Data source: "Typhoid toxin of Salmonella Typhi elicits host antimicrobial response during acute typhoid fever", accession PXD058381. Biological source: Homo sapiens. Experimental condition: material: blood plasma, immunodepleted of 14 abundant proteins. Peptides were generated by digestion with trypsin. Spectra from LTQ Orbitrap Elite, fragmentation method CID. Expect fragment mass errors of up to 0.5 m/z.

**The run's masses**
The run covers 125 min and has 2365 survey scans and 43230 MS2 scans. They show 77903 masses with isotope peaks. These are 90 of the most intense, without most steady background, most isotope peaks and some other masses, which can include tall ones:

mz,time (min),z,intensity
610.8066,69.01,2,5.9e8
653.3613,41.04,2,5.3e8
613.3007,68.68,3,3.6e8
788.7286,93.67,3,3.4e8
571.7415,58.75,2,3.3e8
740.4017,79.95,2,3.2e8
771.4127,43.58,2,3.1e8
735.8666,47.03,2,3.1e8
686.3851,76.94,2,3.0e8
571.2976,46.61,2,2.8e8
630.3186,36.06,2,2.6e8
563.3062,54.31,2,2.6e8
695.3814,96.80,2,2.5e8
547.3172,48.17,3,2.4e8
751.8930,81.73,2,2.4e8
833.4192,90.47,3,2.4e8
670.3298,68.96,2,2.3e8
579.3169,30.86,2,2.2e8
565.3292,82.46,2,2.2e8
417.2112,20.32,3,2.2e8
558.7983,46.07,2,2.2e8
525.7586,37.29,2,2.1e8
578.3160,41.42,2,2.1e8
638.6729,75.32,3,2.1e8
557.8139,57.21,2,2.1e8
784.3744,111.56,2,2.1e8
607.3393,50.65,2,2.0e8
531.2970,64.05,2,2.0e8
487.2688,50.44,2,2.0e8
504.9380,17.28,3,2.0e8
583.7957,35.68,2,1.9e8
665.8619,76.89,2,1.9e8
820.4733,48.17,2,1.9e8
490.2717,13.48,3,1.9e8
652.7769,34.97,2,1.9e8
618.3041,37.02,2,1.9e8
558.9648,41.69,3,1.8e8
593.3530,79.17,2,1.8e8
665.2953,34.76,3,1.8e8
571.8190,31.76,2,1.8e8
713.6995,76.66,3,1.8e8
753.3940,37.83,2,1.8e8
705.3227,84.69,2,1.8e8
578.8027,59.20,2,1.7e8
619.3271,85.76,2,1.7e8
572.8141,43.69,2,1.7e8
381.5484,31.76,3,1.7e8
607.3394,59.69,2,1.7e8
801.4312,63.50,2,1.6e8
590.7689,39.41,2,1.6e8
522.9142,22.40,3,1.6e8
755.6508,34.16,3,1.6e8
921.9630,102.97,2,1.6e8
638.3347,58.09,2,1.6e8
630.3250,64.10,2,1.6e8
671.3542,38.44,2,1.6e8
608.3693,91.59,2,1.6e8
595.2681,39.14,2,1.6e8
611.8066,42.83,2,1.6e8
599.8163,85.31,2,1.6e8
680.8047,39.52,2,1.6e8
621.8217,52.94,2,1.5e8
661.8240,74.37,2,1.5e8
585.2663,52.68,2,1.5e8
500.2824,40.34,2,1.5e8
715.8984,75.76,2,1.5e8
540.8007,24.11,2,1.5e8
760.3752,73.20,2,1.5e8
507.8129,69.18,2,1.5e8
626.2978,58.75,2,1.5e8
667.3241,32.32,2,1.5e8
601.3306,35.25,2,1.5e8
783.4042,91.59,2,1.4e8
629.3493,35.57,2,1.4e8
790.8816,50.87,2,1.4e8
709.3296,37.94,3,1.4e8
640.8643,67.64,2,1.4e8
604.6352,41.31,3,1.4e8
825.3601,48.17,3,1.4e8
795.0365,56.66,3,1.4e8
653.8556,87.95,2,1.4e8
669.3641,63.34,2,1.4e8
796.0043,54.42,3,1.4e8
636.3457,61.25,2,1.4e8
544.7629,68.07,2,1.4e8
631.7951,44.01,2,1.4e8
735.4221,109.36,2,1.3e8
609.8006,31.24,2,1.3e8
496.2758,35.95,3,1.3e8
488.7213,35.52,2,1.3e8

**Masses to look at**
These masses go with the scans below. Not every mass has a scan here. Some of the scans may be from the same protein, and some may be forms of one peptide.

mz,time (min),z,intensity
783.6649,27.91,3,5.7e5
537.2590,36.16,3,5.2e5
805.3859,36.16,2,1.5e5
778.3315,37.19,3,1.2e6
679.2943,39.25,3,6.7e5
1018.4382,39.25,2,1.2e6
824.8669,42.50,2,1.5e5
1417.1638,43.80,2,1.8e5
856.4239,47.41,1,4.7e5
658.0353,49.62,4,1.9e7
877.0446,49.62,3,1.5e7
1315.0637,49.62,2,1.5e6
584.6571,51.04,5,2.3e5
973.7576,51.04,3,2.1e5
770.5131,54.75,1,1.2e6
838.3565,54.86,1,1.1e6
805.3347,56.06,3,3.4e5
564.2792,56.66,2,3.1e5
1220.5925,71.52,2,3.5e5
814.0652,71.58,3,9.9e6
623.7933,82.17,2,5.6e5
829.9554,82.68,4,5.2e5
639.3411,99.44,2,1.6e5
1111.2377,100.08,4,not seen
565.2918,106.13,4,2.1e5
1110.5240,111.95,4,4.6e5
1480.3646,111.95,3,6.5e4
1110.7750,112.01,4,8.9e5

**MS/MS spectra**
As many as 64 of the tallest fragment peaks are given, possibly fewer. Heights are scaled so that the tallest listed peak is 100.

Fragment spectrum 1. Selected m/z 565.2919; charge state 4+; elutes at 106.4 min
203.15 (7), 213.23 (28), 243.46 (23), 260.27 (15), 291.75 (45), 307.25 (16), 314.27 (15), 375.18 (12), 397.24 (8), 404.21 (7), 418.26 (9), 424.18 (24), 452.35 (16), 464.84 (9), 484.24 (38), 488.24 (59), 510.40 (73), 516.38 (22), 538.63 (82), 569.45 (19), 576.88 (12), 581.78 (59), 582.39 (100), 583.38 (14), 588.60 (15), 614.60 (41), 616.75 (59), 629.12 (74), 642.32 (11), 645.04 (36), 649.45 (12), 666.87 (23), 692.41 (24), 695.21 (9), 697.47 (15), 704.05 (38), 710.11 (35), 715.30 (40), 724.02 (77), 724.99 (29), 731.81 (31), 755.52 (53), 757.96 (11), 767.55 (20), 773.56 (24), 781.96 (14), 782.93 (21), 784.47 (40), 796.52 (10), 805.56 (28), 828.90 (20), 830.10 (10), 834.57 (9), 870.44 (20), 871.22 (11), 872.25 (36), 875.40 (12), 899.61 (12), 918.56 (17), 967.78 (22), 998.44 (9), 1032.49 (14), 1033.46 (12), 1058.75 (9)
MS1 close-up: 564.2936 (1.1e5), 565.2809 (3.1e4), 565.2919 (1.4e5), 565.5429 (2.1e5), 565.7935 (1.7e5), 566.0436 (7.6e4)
Assignment: WVMVPMMSLHHLTIPYFR 0.90
Protein: Alpha-1-antichymotrypsin (SERPINA3, P01011)
Fragment matches:
582.39 → y4
291.75 → y4(2+)
695.21 → y5
796.52 → y6
692.41 → y11(2+)
757.96 → y12(2+)
872.25 → y14(2+)
581.78 → y14(3+)
516.38 → b4
875.40 → b7
538.63 → b9(2+)
731.81 → b12(2+)
773.56 → b13-18(2+)
583.38 → y4 iso1

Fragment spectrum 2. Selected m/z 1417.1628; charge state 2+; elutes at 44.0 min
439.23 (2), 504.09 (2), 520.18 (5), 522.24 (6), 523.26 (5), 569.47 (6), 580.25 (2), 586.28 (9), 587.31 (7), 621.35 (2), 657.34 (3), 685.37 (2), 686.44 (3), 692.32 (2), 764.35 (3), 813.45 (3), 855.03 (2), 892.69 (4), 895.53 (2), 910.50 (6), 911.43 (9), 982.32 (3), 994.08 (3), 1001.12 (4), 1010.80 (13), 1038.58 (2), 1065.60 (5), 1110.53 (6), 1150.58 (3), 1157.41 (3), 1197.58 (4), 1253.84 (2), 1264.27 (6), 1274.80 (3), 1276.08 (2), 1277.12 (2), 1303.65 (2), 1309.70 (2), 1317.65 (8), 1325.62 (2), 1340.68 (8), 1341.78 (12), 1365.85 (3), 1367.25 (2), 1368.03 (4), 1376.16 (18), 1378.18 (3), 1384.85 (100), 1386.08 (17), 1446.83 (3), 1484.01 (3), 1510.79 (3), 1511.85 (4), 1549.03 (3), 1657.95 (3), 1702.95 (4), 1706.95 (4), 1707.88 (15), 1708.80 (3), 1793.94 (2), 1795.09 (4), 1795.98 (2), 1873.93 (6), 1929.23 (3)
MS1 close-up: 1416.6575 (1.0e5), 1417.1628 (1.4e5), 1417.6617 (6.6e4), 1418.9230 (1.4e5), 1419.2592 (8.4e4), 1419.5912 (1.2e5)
Assignment: QAQQMVQPQ(+0.98)SPVAVSQSKPGC(+57.02)YDNGK 0.65; alternatively QAQQMVQ(+0.98)PQSPVAVSQSKPGC(+57.02)YDNGK 0.20; alternatively QAQQMVQPQSPVAVSQ(+0.98)SKPGC(+57.02)YDNGK 0.05
Protein: Fibronectin (FN1, P02751)
Fragment matches, taking the likeliest candidate:
813.45 → y7
910.50 → y8
1038.58 → y9
1340.68 → y12
1510.79 → y14
1706.95 → y16
1793.94 → y17
1010.80 → y19(2+)
1317.65 → y24(2+)
686.44 → b6
911.43 → b8
439.23 → b4-17
569.47 → b5-18
1110.53 → b10-17
1511.85 → y14 iso1

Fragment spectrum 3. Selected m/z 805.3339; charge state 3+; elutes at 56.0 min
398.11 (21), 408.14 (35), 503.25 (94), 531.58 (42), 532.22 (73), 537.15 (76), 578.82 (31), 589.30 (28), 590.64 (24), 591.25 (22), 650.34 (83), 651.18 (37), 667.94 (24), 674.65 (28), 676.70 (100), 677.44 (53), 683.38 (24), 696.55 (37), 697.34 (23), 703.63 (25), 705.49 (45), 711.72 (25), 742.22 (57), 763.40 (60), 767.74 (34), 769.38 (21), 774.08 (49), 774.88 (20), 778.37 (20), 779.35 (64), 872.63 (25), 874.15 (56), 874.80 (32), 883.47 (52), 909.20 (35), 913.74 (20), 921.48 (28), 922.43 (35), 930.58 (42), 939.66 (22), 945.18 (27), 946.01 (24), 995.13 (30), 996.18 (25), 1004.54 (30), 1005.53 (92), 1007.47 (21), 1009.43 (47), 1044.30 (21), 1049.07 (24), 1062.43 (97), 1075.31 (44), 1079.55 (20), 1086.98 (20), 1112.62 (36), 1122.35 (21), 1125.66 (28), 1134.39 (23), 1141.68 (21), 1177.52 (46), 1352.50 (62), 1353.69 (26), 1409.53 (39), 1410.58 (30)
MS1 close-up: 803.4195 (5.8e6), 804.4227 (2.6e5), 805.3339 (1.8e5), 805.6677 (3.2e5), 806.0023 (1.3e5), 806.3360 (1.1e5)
Assignment: (+27.99)-ATFGC(+57.02)HDGYSLDGPEEIEC(+57.02)TK 0.65; alternatively ATFGC(+57.02)HDGYS(+27.99)LDGPEEIEC(+57.02)TK 0.20
Protein: Beta-2-glycoprotein 1 (APOH, P02749)
Fragment matches, taking the likeliest candidate:
408.14 → y3
537.15 → y4
650.34 → y5
779.35 → y6
503.25 → y8(2+)
1062.43 → y9
1177.52 → y10
589.30 → y10(2+)
1352.50 → b12
676.70 → b12(2+)
1409.53 → b13
705.49 → b13(2+)
939.66 → b17(2+)
1134.39 → b20(2+)
667.94 → b12-18(2+)
1125.66 → b20-18(2+)
1005.53 → y8 or y17(2+)
651.18 → y5 iso1
1353.69 → b12 iso1
1410.58 → b13 iso1

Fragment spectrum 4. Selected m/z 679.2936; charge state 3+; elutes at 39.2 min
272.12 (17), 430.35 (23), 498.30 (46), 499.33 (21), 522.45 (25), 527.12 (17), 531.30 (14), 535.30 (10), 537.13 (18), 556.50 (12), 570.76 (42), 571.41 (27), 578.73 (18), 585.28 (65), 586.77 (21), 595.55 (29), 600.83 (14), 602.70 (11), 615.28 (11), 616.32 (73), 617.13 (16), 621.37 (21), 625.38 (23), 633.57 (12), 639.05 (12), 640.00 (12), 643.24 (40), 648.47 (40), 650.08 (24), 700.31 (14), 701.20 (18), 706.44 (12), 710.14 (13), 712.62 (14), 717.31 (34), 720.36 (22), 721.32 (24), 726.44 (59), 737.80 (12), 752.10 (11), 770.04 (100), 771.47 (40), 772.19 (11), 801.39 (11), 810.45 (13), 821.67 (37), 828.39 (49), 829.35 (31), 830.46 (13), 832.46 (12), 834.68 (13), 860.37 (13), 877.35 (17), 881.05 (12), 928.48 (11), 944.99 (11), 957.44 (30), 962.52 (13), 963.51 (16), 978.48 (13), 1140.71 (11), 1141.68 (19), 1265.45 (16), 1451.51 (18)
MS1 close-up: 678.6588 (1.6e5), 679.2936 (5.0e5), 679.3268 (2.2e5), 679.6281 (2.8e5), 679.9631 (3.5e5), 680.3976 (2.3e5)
Assignment: QEEQTTC(+57.02)TTEGWSPEPR 0.99
Protein: Coagulation factor XIII B chain (F13B, P05160)
Fragment matches:
272.12 → y2
498.30 → y4
585.28 → y5
771.47 → y6
828.39 → y7
957.44 → y8
616.32 → b5
717.31 → b6
877.35 → b7
978.48 → b8
1265.45 → b11
633.57 → b11(2+)
1451.51 → b12
726.44 → b12(2+)
770.04 → b13(2+)
571.41 → y10-18(2+)
881.05 → y15-18(2+)
700.31 → b6-17
860.37 → b7-17
531.30 → b9-18(2+)
499.33 → y4 iso1
617.13 → b5 iso1
829.35 → y7 iso1

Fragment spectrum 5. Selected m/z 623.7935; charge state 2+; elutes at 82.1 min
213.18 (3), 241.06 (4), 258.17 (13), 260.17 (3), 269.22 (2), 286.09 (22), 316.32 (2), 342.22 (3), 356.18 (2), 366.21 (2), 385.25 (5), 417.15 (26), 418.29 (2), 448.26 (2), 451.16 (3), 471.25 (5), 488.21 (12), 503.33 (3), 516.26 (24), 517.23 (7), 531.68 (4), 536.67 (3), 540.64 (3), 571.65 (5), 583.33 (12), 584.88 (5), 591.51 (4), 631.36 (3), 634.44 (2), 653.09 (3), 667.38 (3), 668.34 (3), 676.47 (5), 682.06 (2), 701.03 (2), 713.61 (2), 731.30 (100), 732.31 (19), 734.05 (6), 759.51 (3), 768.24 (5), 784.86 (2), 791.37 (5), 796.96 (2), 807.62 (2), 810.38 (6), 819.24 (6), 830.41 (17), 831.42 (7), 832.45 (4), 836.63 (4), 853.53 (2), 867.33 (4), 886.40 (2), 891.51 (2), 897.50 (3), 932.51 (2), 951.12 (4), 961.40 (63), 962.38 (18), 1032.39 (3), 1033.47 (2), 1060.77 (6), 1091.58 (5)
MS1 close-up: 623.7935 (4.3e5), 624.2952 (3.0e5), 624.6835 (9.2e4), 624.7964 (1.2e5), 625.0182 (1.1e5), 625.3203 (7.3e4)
Assignment: WVMVPMM(+15.99)SLH 0.85; alternatively WVMVPM(+15.99)MSLH 0.15
Protein: Alpha-1-antichymotrypsin (SERPINA3, P01011)
Fragment matches, taking the likeliest candidate:
269.22 → y2
356.18 → y3
503.33 → y4
731.30 → y6
830.41 → y7
961.40 → y8
286.09 → b2
417.15 → b3
516.26 → b4
891.51 → b7
1091.58 → b9
258.17 → a2
488.21 → a4
418.29 → b3 iso1
517.23 → b4 iso1
732.31 → y6 iso1
831.42 → y7 iso1
962.38 → y8 iso1

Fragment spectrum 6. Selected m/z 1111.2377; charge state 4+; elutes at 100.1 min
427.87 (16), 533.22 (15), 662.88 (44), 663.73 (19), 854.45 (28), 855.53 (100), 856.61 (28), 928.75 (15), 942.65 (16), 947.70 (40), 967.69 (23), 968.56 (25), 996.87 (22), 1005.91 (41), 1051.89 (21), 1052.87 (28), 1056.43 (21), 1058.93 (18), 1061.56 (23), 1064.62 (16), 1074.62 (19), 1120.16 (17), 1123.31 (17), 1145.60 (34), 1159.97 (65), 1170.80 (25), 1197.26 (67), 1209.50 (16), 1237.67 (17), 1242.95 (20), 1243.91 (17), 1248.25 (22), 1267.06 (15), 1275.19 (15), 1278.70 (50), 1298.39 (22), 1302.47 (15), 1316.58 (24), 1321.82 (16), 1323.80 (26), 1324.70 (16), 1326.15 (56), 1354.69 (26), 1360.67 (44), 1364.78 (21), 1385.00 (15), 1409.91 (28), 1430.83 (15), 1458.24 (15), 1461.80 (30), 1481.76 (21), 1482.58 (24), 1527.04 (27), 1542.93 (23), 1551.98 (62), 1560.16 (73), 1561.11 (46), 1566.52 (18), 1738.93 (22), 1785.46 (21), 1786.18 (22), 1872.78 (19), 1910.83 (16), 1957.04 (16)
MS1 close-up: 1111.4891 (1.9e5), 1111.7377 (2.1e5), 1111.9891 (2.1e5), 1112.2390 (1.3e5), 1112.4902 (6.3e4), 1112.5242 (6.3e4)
Assignment: QMLC(+57.02)TC(+57.02)LGNGVSC(+57.02)QETAVTQTYGGNSNGEPC(+57.02)VLPFTYN(+0.98)GR 0.75; alternatively QMLC(+57.02)TC(+57.02)LGN(+0.98)GVSC(+57.02)QETAVTQTYGGNSNGEPC(+57.02)VLPFTYNGR 0.05; alternatively QMLC(+57.02)TC(+57.02)LGNGVSC(+57.02)QETAVTQTYGGNSN(+0.98)GEPC(+57.02)VLPFTYNGR 0.05
Protein: Fibronectin (FN1, P02751)
Fragment matches, taking the likeliest candidate:
855.53 → y7
968.56 → y8
662.88 → y11(2+)
1051.89 → y19(2+)
1267.06 → y23(2+)
1302.47 → y24(2+)
533.22 → b4
1321.82 → b12
1738.93 → b15
1910.83 → b17
1120.16 → b20(2+)
1170.80 → b21(2+)
1409.91 → b26(2+)
1209.50 → y10-18
1061.56 → b9-17
1242.95 → b22-18(2+)
1785.46 → b33-18(2+)
856.61 → y7 iso1

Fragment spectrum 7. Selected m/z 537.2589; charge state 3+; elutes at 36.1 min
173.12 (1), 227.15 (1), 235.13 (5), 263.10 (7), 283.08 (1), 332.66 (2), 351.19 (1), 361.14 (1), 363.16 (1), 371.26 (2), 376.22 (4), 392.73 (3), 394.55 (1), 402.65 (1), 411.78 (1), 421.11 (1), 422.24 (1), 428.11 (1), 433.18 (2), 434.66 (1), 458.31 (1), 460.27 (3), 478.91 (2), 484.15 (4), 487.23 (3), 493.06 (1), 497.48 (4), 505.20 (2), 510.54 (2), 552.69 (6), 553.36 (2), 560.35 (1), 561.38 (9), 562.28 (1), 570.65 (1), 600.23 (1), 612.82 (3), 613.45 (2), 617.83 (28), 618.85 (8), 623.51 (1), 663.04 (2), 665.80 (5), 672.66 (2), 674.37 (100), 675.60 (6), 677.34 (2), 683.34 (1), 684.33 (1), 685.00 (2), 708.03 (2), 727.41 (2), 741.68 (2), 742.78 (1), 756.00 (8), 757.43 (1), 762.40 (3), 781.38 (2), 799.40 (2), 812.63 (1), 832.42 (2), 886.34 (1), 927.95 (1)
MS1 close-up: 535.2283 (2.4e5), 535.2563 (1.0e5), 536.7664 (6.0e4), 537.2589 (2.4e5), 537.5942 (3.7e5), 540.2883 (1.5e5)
Assignment: M(+15.99)DLSVLPNNNHPDK 0.90
Protein: Major intrinsically disordered NOTCH2-binding receptor 1-like (MINAR2, P59773)
Fragment matches:
674.37 → y12(2+)
263.10 → b2
376.22 → b3
235.13 → a2

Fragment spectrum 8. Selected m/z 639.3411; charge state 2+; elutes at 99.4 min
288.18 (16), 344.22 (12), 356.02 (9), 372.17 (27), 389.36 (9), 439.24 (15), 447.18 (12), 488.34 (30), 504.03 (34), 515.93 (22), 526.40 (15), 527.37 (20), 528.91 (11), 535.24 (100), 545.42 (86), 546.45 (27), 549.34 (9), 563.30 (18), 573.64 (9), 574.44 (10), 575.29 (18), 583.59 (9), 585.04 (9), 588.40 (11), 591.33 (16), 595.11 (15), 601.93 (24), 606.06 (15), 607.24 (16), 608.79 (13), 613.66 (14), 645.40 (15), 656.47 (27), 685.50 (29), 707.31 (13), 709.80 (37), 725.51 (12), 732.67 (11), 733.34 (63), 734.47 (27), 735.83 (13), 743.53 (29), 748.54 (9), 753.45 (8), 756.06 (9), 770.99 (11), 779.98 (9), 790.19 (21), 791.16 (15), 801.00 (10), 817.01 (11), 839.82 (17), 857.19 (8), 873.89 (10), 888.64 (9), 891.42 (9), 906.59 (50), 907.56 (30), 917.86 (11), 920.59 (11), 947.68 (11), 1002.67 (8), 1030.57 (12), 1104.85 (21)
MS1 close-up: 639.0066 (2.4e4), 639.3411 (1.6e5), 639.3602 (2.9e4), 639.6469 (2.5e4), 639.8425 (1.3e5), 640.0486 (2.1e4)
Assignment: (+27.99)-EDVYVVGTVLR 0.90
Protein: C4b-binding protein alpha chain (C4BPA, P04003)
Fragment matches:
288.18 → y2
488.34 → y4
545.42 → y5
743.53 → y7
906.59 → y8
372.17 → b3
535.24 → b4
733.34 → b6
891.42 → b8
527.37 → y5-18
725.51 → y7-18
344.22 → a3
546.45 → y5 iso1
734.47 → b6 iso1
907.56 → y8 iso1

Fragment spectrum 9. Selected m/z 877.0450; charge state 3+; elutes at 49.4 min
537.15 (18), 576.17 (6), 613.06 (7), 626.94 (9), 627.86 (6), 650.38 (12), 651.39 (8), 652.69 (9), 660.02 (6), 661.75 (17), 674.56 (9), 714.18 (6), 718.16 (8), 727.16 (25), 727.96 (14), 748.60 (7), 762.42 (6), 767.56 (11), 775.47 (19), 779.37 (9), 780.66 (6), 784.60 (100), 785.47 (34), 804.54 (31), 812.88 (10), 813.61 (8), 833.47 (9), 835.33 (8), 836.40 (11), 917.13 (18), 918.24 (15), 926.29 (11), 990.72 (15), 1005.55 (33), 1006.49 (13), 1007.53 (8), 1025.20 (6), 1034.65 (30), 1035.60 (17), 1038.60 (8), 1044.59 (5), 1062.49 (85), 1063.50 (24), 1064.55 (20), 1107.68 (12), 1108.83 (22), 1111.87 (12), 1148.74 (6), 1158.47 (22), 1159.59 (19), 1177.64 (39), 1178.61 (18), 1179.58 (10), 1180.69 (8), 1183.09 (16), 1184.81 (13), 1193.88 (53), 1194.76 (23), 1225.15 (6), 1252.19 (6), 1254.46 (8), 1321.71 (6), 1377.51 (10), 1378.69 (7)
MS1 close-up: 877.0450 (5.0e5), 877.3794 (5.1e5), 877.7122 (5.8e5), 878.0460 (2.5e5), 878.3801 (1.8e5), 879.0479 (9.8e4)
Assignment: DKATFGC(+57.02)HDGYSLDGPEEIEC(+57.02)TK 0.99
Protein: Beta-2-glycoprotein 1 (APOH, P02749)
Fragment matches:
537.15 → y4
650.38 → y5
779.37 → y6
1062.49 → y9
1177.64 → y10
1377.51 → y12
1107.68 → y19(2+)
1158.47 → y20(2+)
1193.88 → y21(2+)
626.94 → b11(2+)
727.16 → b13(2+)
784.60 → b14(2+)
812.88 → b15(2+)
926.29 → b17(2+)
990.72 → b18(2+)
1111.87 → b20(2+)
1044.59 → y9-18
775.47 → b14-18(2+)
1005.55 → y8 or y17(2+)
1063.50 → y9 iso1
1178.61 → y10 iso1
1378.69 → y12 iso1

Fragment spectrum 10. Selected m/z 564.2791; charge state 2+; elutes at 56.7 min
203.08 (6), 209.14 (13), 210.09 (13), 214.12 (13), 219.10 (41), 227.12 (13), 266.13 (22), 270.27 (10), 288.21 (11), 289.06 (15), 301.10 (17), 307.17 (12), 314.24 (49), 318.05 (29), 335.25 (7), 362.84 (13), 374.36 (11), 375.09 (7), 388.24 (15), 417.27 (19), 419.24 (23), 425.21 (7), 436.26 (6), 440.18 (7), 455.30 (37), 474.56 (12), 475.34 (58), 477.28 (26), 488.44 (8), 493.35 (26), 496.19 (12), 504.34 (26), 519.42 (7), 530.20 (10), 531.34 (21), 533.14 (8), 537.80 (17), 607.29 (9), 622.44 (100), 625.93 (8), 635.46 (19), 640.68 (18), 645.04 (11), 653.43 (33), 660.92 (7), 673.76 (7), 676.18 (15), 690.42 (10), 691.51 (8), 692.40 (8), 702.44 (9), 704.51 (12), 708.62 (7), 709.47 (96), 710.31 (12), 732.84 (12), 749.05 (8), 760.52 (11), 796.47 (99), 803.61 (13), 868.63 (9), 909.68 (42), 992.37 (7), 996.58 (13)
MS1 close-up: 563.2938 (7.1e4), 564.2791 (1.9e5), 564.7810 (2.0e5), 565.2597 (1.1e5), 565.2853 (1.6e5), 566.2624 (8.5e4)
Assignment: MSLSSFSVNR 0.99
Protein: Alpha-2-antiplasmin (SERPINF2, P08697)
Fragment matches:
388.24 → y3
475.34 → y4
622.44 → y5
709.47 → y6
796.47 → y7
909.68 → y8
455.30 → y8(2+)
996.58 → y9
219.10 → b2
419.24 → b4
653.43 → b6
692.40 → y6-17
314.24 → b3-18
710.31 → y6 iso1

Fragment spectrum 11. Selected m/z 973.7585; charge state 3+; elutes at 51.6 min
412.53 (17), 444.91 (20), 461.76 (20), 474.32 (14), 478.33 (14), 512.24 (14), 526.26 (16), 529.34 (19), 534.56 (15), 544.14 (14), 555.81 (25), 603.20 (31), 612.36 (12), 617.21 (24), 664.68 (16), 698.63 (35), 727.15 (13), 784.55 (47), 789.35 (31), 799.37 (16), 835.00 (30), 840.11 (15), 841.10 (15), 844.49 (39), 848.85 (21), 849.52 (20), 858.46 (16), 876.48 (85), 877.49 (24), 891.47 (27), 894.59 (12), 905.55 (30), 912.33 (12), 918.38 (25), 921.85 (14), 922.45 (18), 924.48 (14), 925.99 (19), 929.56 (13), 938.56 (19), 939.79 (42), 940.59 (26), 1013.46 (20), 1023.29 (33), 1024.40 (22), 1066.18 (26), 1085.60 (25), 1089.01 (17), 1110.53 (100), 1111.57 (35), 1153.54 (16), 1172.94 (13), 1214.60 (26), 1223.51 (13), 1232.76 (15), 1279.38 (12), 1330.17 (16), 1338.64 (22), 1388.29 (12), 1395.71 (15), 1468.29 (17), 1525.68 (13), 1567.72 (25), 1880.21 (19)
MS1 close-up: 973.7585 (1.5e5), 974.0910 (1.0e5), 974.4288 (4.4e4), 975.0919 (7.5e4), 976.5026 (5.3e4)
Assignment: SRPANHC(+57.02)VYFYGDEISFSC(+57.02)HETSR 0.99
Protein: C4b-binding protein alpha chain (C4BPA, P04003)
Fragment matches:
789.35 → y6
876.48 → y7
1023.29 → y8
512.24 → y8(2+)
1110.53 → y9
555.81 → y9(2+)
1223.51 → y10
844.49 → y14(2+)
918.38 → y15(2+)
1338.64 → y22(2+)
526.26 → b5
412.53 → b7(2+)
922.45 → b8
461.76 → b8(2+)
1085.60 → b9
1232.76 → b10
1395.71 → b11
698.63 → b11(2+)
727.15 → b12(2+)
1567.72 → b13
784.55 → b13(2+)
848.85 → b14(2+)
905.55 → b15(2+)
1066.18 → b18(2+)
1279.38 → b21(2+)
474.32 → y4-18
858.46 → y7-18
840.11 → b14-18(2+)
1013.46 → b17-18(2+)
1214.60 → b20(2+) or b10-18
877.49 → y7 iso1
1024.40 → y8 iso1
1111.57 → y9 iso1

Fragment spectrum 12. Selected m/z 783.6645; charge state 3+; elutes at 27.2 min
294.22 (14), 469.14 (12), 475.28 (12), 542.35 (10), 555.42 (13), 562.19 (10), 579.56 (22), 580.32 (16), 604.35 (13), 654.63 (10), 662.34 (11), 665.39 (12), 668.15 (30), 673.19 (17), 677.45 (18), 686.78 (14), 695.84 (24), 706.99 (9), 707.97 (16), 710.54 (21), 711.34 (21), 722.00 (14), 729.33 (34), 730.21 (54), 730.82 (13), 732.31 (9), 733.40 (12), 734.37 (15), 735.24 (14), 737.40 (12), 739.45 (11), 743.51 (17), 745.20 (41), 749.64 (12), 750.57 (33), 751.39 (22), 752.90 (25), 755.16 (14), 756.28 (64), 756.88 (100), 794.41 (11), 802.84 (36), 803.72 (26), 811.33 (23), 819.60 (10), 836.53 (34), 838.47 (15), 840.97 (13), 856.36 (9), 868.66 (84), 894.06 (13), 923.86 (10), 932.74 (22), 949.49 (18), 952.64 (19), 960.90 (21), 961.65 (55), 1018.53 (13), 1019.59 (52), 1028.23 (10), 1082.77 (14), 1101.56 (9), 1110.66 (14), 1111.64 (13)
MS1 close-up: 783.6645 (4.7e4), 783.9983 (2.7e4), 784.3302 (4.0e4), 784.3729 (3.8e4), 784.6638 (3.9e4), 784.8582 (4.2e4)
Assignment: QGENGQMM(+15.99)SC(+57.02)TC(+57.02)LGNGKGEFK 0.85; alternatively QGENGQM(+15.99)MSC(+57.02)TC(+57.02)LGNGKGEFK 0.15
Protein: Fibronectin (FN1, P02751)
Fragment matches, taking the likeliest candidate:
294.22 → y2
665.39 → y6
836.53 → y8
949.49 → y9
555.42 → y10(2+)
729.33 → y13(2+)
802.84 → y14(2+)
868.66 → y15(2+)
960.90 → y17(2+)
1082.77 → y19(2+)
745.20 → b7
469.14 → b5-17
1019.59 → b19-18(2+)

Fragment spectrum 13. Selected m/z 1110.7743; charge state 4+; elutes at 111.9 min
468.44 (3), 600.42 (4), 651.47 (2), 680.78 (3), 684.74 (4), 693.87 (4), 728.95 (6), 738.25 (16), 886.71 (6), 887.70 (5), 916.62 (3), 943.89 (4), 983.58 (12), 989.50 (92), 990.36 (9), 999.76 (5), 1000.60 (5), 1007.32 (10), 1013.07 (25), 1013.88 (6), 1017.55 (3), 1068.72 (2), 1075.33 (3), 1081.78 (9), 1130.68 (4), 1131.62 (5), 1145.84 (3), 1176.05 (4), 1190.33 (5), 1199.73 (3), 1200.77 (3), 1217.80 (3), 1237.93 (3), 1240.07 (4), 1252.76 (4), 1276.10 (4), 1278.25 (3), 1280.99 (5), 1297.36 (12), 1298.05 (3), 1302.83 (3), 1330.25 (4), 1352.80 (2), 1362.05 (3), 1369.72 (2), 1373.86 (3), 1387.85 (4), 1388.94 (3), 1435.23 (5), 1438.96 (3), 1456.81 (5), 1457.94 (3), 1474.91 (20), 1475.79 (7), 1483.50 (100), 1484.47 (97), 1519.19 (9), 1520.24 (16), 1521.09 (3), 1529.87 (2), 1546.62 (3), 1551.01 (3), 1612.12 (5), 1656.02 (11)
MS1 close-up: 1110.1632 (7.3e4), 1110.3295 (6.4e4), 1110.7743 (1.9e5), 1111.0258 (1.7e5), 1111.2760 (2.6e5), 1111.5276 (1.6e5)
Assignment: TGQEALSQTTISWAPFQDTSEYIISC(+57.02)HPVGTDEEPLQ(+0.98)FR 0.55; alternatively TGQEALSQTTISWAPFQDTSEYIISC(+57.02)HPVGTDEEPLQFR as its M+1 isotope 0.05
Protein: Fibronectin (FN1, P02751), if the peptide is right
Fragment matches, taking the likeliest candidate:
1081.78 → y18(2+)
1240.07 → y21(2+)
1297.36 → y22(2+)
1435.23 → y24(2+)
1483.50 → y25(2+)
1519.19 → y26(2+)
1013.07 → y26(3+)
1656.02 → y28(2+)
600.42 → b6
916.62 → b9
1017.55 → b10
1130.68 → b11
1217.80 → b12
738.25 → b14(2+)
1278.25 → b23(2+)
983.58 → y25-18(3+)
1007.32 → y26-18(3+)
989.50 → y25(3+) or a10
1474.91 → b14 or y25-18(2+)

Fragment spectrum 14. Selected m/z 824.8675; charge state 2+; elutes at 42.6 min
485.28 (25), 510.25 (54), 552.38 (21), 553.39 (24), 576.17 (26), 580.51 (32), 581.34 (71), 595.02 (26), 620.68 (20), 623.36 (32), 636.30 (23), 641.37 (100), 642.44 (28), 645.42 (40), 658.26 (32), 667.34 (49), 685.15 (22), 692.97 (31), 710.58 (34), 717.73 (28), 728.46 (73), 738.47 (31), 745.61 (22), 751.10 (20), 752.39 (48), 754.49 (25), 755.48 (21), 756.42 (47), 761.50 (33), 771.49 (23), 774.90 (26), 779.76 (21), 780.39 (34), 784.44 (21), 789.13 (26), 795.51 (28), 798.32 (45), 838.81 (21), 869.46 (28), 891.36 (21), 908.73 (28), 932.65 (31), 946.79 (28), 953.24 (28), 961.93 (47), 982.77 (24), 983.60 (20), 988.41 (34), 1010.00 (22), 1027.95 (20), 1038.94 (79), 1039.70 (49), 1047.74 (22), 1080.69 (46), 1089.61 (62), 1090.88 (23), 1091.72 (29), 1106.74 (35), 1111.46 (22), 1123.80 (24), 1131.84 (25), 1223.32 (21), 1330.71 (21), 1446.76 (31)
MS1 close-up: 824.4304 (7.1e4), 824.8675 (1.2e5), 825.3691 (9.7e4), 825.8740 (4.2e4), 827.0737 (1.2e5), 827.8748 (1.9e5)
Assignment: (+27.99)-SEDC(+57.02)FILDHGKDGK 0.30
Protein: Gelsolin (GSN, P06396), if the peptide is right
Fragment matches:
641.37 → y6
756.42 → y7
869.46 → y8
982.77 → y9
645.42 → y11(2+)
667.34 → b5
780.39 → b6
1330.71 → b11
642.44 → y6 iso1

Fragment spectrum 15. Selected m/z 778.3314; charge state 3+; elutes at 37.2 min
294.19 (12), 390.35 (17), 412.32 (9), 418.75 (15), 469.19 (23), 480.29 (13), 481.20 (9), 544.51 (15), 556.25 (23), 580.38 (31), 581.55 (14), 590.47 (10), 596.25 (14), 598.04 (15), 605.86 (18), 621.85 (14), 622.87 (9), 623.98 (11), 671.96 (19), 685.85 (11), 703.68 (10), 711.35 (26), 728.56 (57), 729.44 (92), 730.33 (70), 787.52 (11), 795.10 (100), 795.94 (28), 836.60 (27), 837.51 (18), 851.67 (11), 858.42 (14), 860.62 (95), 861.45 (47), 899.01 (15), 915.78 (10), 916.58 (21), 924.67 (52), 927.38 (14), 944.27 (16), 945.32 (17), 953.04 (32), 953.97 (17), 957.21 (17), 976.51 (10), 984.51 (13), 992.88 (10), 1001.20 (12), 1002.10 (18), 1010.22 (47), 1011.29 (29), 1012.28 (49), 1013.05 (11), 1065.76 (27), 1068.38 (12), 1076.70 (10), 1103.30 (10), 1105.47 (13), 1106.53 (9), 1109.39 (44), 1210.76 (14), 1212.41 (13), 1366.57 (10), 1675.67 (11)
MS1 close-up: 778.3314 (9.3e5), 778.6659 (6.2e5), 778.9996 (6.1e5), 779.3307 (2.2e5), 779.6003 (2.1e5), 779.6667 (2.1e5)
Relative to scan 12, the neutral mass is about 16.00 Da lighter. The peaks in common include that scan's y2, y8 and y13(2+). Shifted by that mass, divided by the ion's charge: scan 12's y14(2+) to 795.10, y15(2+) to 860.62, y17(2+) to 953.04.
Assignment: QGENGQMMSC(+57.02)TC(+57.02)LGNGKGEFK 0.99
Protein: Fibronectin (FN1, P02751)
Fragment matches:
294.19 → y2
480.29 → y4
390.35 → y7(2+)
836.60 → y8
418.75 → y8(2+)
1109.39 → y10
1210.76 → y11
605.86 → y11(2+)
685.85 → y12(2+)
729.44 → y13(2+)
795.10 → y14(2+)
860.62 → y15(2+)
924.67 → y16(2+)
953.04 → y17(2+)
1010.22 → y18(2+)
1103.30 → y20(2+)
927.38 → b17(2+)
469.19 → b5-17
596.25 → b6-18
858.42 → b8-18
945.32 → b9-18
1105.47 → b10-18
837.51 → y8 iso1
1106.53 → b10-18 iso1

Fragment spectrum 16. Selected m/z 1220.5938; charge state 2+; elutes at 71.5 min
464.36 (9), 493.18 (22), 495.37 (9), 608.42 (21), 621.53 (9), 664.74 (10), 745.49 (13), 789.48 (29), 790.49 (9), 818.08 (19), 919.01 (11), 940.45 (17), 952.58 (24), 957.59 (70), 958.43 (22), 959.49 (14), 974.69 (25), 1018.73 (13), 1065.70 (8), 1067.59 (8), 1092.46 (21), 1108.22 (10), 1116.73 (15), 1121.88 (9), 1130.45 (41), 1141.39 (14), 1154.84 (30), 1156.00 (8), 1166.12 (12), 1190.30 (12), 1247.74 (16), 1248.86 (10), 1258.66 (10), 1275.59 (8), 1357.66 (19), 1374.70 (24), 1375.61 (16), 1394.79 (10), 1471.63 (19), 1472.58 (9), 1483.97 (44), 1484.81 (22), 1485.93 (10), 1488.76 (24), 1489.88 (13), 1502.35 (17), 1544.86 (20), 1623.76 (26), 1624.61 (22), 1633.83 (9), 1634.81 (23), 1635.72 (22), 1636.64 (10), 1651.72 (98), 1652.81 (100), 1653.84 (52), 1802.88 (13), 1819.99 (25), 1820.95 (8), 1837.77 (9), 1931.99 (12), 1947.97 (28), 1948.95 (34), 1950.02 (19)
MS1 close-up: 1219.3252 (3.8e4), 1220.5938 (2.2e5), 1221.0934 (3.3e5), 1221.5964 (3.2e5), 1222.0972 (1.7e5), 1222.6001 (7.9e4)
Assignment: C(+57.02)PFPSRPDNGFVNYPAKPTLY 0.99
Protein: Beta-2-glycoprotein 1 (APOH, P02749)
Fragment matches:
493.18 → y4
621.53 → y5
789.48 → y7
952.58 → y8
1483.97 → y13
1018.73 → y18(2+)
1092.46 → y19(2+)
745.49 → b6
957.59 → b8
1275.59 → b11
1374.70 → b12
1488.76 → b13
1651.72 → b14
1819.99 → b16
1947.97 → b17
974.69 → b17(2+)
1130.45 → b20(2+)
940.45 → b8-17
1258.66 → b11-17
1357.66 → b12-17
1471.63 → b13-17
1633.83 → b14-18
1634.81 → b14-17
1802.88 → b16-17
790.49 → y7 iso1
958.43 → b8 iso1
1375.61 → b12 iso1
1472.58 → b13-17 iso1
1484.81 → y13 iso1
1489.88 → b13 iso1
1635.72 → b14-17 iso1
1652.81 → b14 iso1
1820.95 → b16 iso1
1948.95 → b17 iso1

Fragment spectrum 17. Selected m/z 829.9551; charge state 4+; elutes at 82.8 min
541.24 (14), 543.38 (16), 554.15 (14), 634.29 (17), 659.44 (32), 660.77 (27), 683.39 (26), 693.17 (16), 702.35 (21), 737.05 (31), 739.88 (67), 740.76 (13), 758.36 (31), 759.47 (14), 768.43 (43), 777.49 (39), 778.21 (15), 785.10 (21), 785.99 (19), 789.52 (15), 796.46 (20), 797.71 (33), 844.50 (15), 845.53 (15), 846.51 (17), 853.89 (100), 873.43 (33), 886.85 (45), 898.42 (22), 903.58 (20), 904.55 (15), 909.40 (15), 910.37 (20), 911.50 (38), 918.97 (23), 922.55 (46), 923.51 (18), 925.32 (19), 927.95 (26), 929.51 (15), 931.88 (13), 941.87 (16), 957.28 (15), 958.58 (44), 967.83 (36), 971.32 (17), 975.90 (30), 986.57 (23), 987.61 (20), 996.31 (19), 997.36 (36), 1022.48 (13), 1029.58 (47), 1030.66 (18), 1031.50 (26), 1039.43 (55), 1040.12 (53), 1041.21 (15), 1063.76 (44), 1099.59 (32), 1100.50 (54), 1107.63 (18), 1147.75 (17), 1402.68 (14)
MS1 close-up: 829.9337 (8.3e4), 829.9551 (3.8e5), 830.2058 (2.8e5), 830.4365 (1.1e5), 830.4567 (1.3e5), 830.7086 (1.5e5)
Assignment: KTDELPQLVTLPHPNLHGPEILDVPSTVQK as its M+1 isotope 0.90
Protein: Fibronectin (FN1, P02751)
Fragment matches:
659.44 → y6
758.36 → y7
873.43 → y8
986.57 → y9
1099.59 → y10
922.55 → y17(2+)
1039.43 → y19(2+)
1029.58 → y28(3+)
925.32 → b8
737.05 → b13(2+)
967.83 → b17(2+)
996.31 → b18(2+)
739.88 → b20(3+)
777.49 → b21(3+)
886.85 → b24(3+)
918.97 → b25(3+)
1107.63 → b10-18
759.47 → y7 iso1

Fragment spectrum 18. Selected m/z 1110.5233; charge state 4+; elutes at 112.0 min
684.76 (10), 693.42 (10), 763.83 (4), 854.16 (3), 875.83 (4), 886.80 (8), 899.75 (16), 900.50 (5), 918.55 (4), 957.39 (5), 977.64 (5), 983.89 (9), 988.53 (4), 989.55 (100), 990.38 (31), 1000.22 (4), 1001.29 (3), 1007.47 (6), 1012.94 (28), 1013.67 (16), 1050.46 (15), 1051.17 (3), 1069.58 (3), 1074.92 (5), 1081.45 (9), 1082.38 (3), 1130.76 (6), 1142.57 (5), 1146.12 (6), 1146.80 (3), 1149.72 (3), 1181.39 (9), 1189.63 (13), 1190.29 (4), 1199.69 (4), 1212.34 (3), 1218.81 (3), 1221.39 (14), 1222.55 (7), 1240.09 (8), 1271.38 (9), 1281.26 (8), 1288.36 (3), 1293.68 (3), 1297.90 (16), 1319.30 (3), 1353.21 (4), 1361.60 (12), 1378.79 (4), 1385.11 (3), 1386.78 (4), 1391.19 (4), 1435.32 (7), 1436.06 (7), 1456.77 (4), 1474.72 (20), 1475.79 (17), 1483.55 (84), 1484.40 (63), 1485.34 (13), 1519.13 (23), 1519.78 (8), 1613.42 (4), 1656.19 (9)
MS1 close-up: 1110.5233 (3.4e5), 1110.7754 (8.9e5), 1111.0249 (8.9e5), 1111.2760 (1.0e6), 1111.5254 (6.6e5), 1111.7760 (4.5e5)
Assignment: TGQEALSQTTISWAPFQDTSEYIISC(+57.02)HPVGTDEEPLQFR 0.90
Protein: Fibronectin (FN1, P02751)
Fragment matches:
918.55 → y7
1361.60 → y23(2+)
1483.55 → y25(2+)
1519.13 → y26(2+)
1012.94 → y26(3+)
1130.76 → b11
1474.72 → b14
1221.39 → b22(2+)
1456.77 → b14-18
989.55 → y25(3+) or a10
1475.79 → b14 iso1

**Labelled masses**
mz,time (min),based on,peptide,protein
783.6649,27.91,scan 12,QGENGQMM(+15.99)SC(+57.02)TC(+57.02)LGNGKGEFK (site uncertain),FN1
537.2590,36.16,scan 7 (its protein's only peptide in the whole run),M(+15.99)DLSVLPNNNHPDK,MINAR2 (rests on one peptide)
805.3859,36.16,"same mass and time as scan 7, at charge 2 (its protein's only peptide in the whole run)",M(+15.99)DLSVLPNNNHPDK,MINAR2 (rests on one peptide)
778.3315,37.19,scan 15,QGENGQMMSC(+57.02)TC(+57.02)LGNGKGEFK,FN1
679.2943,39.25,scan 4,QEEQTTC(+57.02)TTEGWSPEPR,F13B
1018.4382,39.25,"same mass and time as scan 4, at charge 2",QEEQTTC(+57.02)TTEGWSPEPR,F13B
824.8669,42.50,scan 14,(+27.99)-SEDC(+57.02)FILDHGKDGK (only a guess),"GSN, if the peptide is right"
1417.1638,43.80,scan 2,QAQQMVQPQ(+0.98)SPVAVSQSKPGC(+57.02)YDNGK (site uncertain),FN1
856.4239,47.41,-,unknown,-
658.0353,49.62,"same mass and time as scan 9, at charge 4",DKATFGC(+57.02)HDGYSLDGPEEIEC(+57.02)TK,APOH
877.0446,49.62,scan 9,DKATFGC(+57.02)HDGYSLDGPEEIEC(+57.02)TK,APOH
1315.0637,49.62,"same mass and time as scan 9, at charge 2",DKATFGC(+57.02)HDGYSLDGPEEIEC(+57.02)TK,APOH
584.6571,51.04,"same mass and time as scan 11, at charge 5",SRPANHC(+57.02)VYFYGDEISFSC(+57.02)HETSR,C4BPA
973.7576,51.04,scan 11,SRPANHC(+57.02)VYFYGDEISFSC(+57.02)HETSR,C4BPA
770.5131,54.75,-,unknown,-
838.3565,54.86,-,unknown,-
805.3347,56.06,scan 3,(+27.99)-ATFGC(+57.02)HDGYSLDGPEEIEC(+57.02)TK (site uncertain),APOH
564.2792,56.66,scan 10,MSLSSFSVNR,SERPINF2
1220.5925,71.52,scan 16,C(+57.02)PFPSRPDNGFVNYPAKPTLY,APOH
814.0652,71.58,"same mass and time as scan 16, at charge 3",C(+57.02)PFPSRPDNGFVNYPAKPTLY,APOH
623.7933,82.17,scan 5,WVMVPMM(+15.99)SLH (site uncertain),SERPINA3
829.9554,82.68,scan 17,KTDELPQLVTLPHPNLHGPEILDVPSTVQK as its M+1 isotope,FN1
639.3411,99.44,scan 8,(+27.99)-EDVYVVGTVLR,C4BPA
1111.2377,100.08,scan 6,QMLC(+57.02)TC(+57.02)LGNGVSC(+57.02)QETAVTQTYGGNSNGEPC(+57.02)VLPFTYN(+0.98)GR (site uncertain),FN1
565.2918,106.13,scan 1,WVMVPMMSLHHLTIPYFR,SERPINA3
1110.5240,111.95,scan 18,TGQEALSQTTISWAPFQDTSEYIISC(+57.02)HPVGTDEEPLQFR,FN1
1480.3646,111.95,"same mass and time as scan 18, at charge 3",TGQEALSQTTISWAPFQDTSEYIISC(+57.02)HPVGTDEEPLQFR,FN1
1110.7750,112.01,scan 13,TGQEALSQTTISWAPFQDTSEYIISC(+57.02)HPVGTDEEPLQ(+0.98)FR (uncertain),"FN1, if the peptide is right"

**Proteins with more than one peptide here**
- Scans 1 and 5: 2 peptides of Alpha-1-antichymotrypsin (SERPINA3, P01011). These scans cover residues 238-255 of its 423 residues.
- Scans 2, 6, 12, 15, 17 and 18: 5 peptides of Fibronectin (FN1, P02751). These scans cover residues 32-57, 330-369, 2081-2110, 2202-2240 and 2358-2378 of its 2477 residues. Scan 13 may belong here too.
- Scans 3, 9 and 16: 3 peptides of Beta-2-glycoprotein 1 (APOH, P02749). These scans cover residues 205-225 and 228-250 of its 345 residues.
- Scans 8 and 11: 2 peptides of C4b-binding protein alpha chain (C4BPA, P04003). These scans cover residues 319-329 and 381-404 of its 597 residues.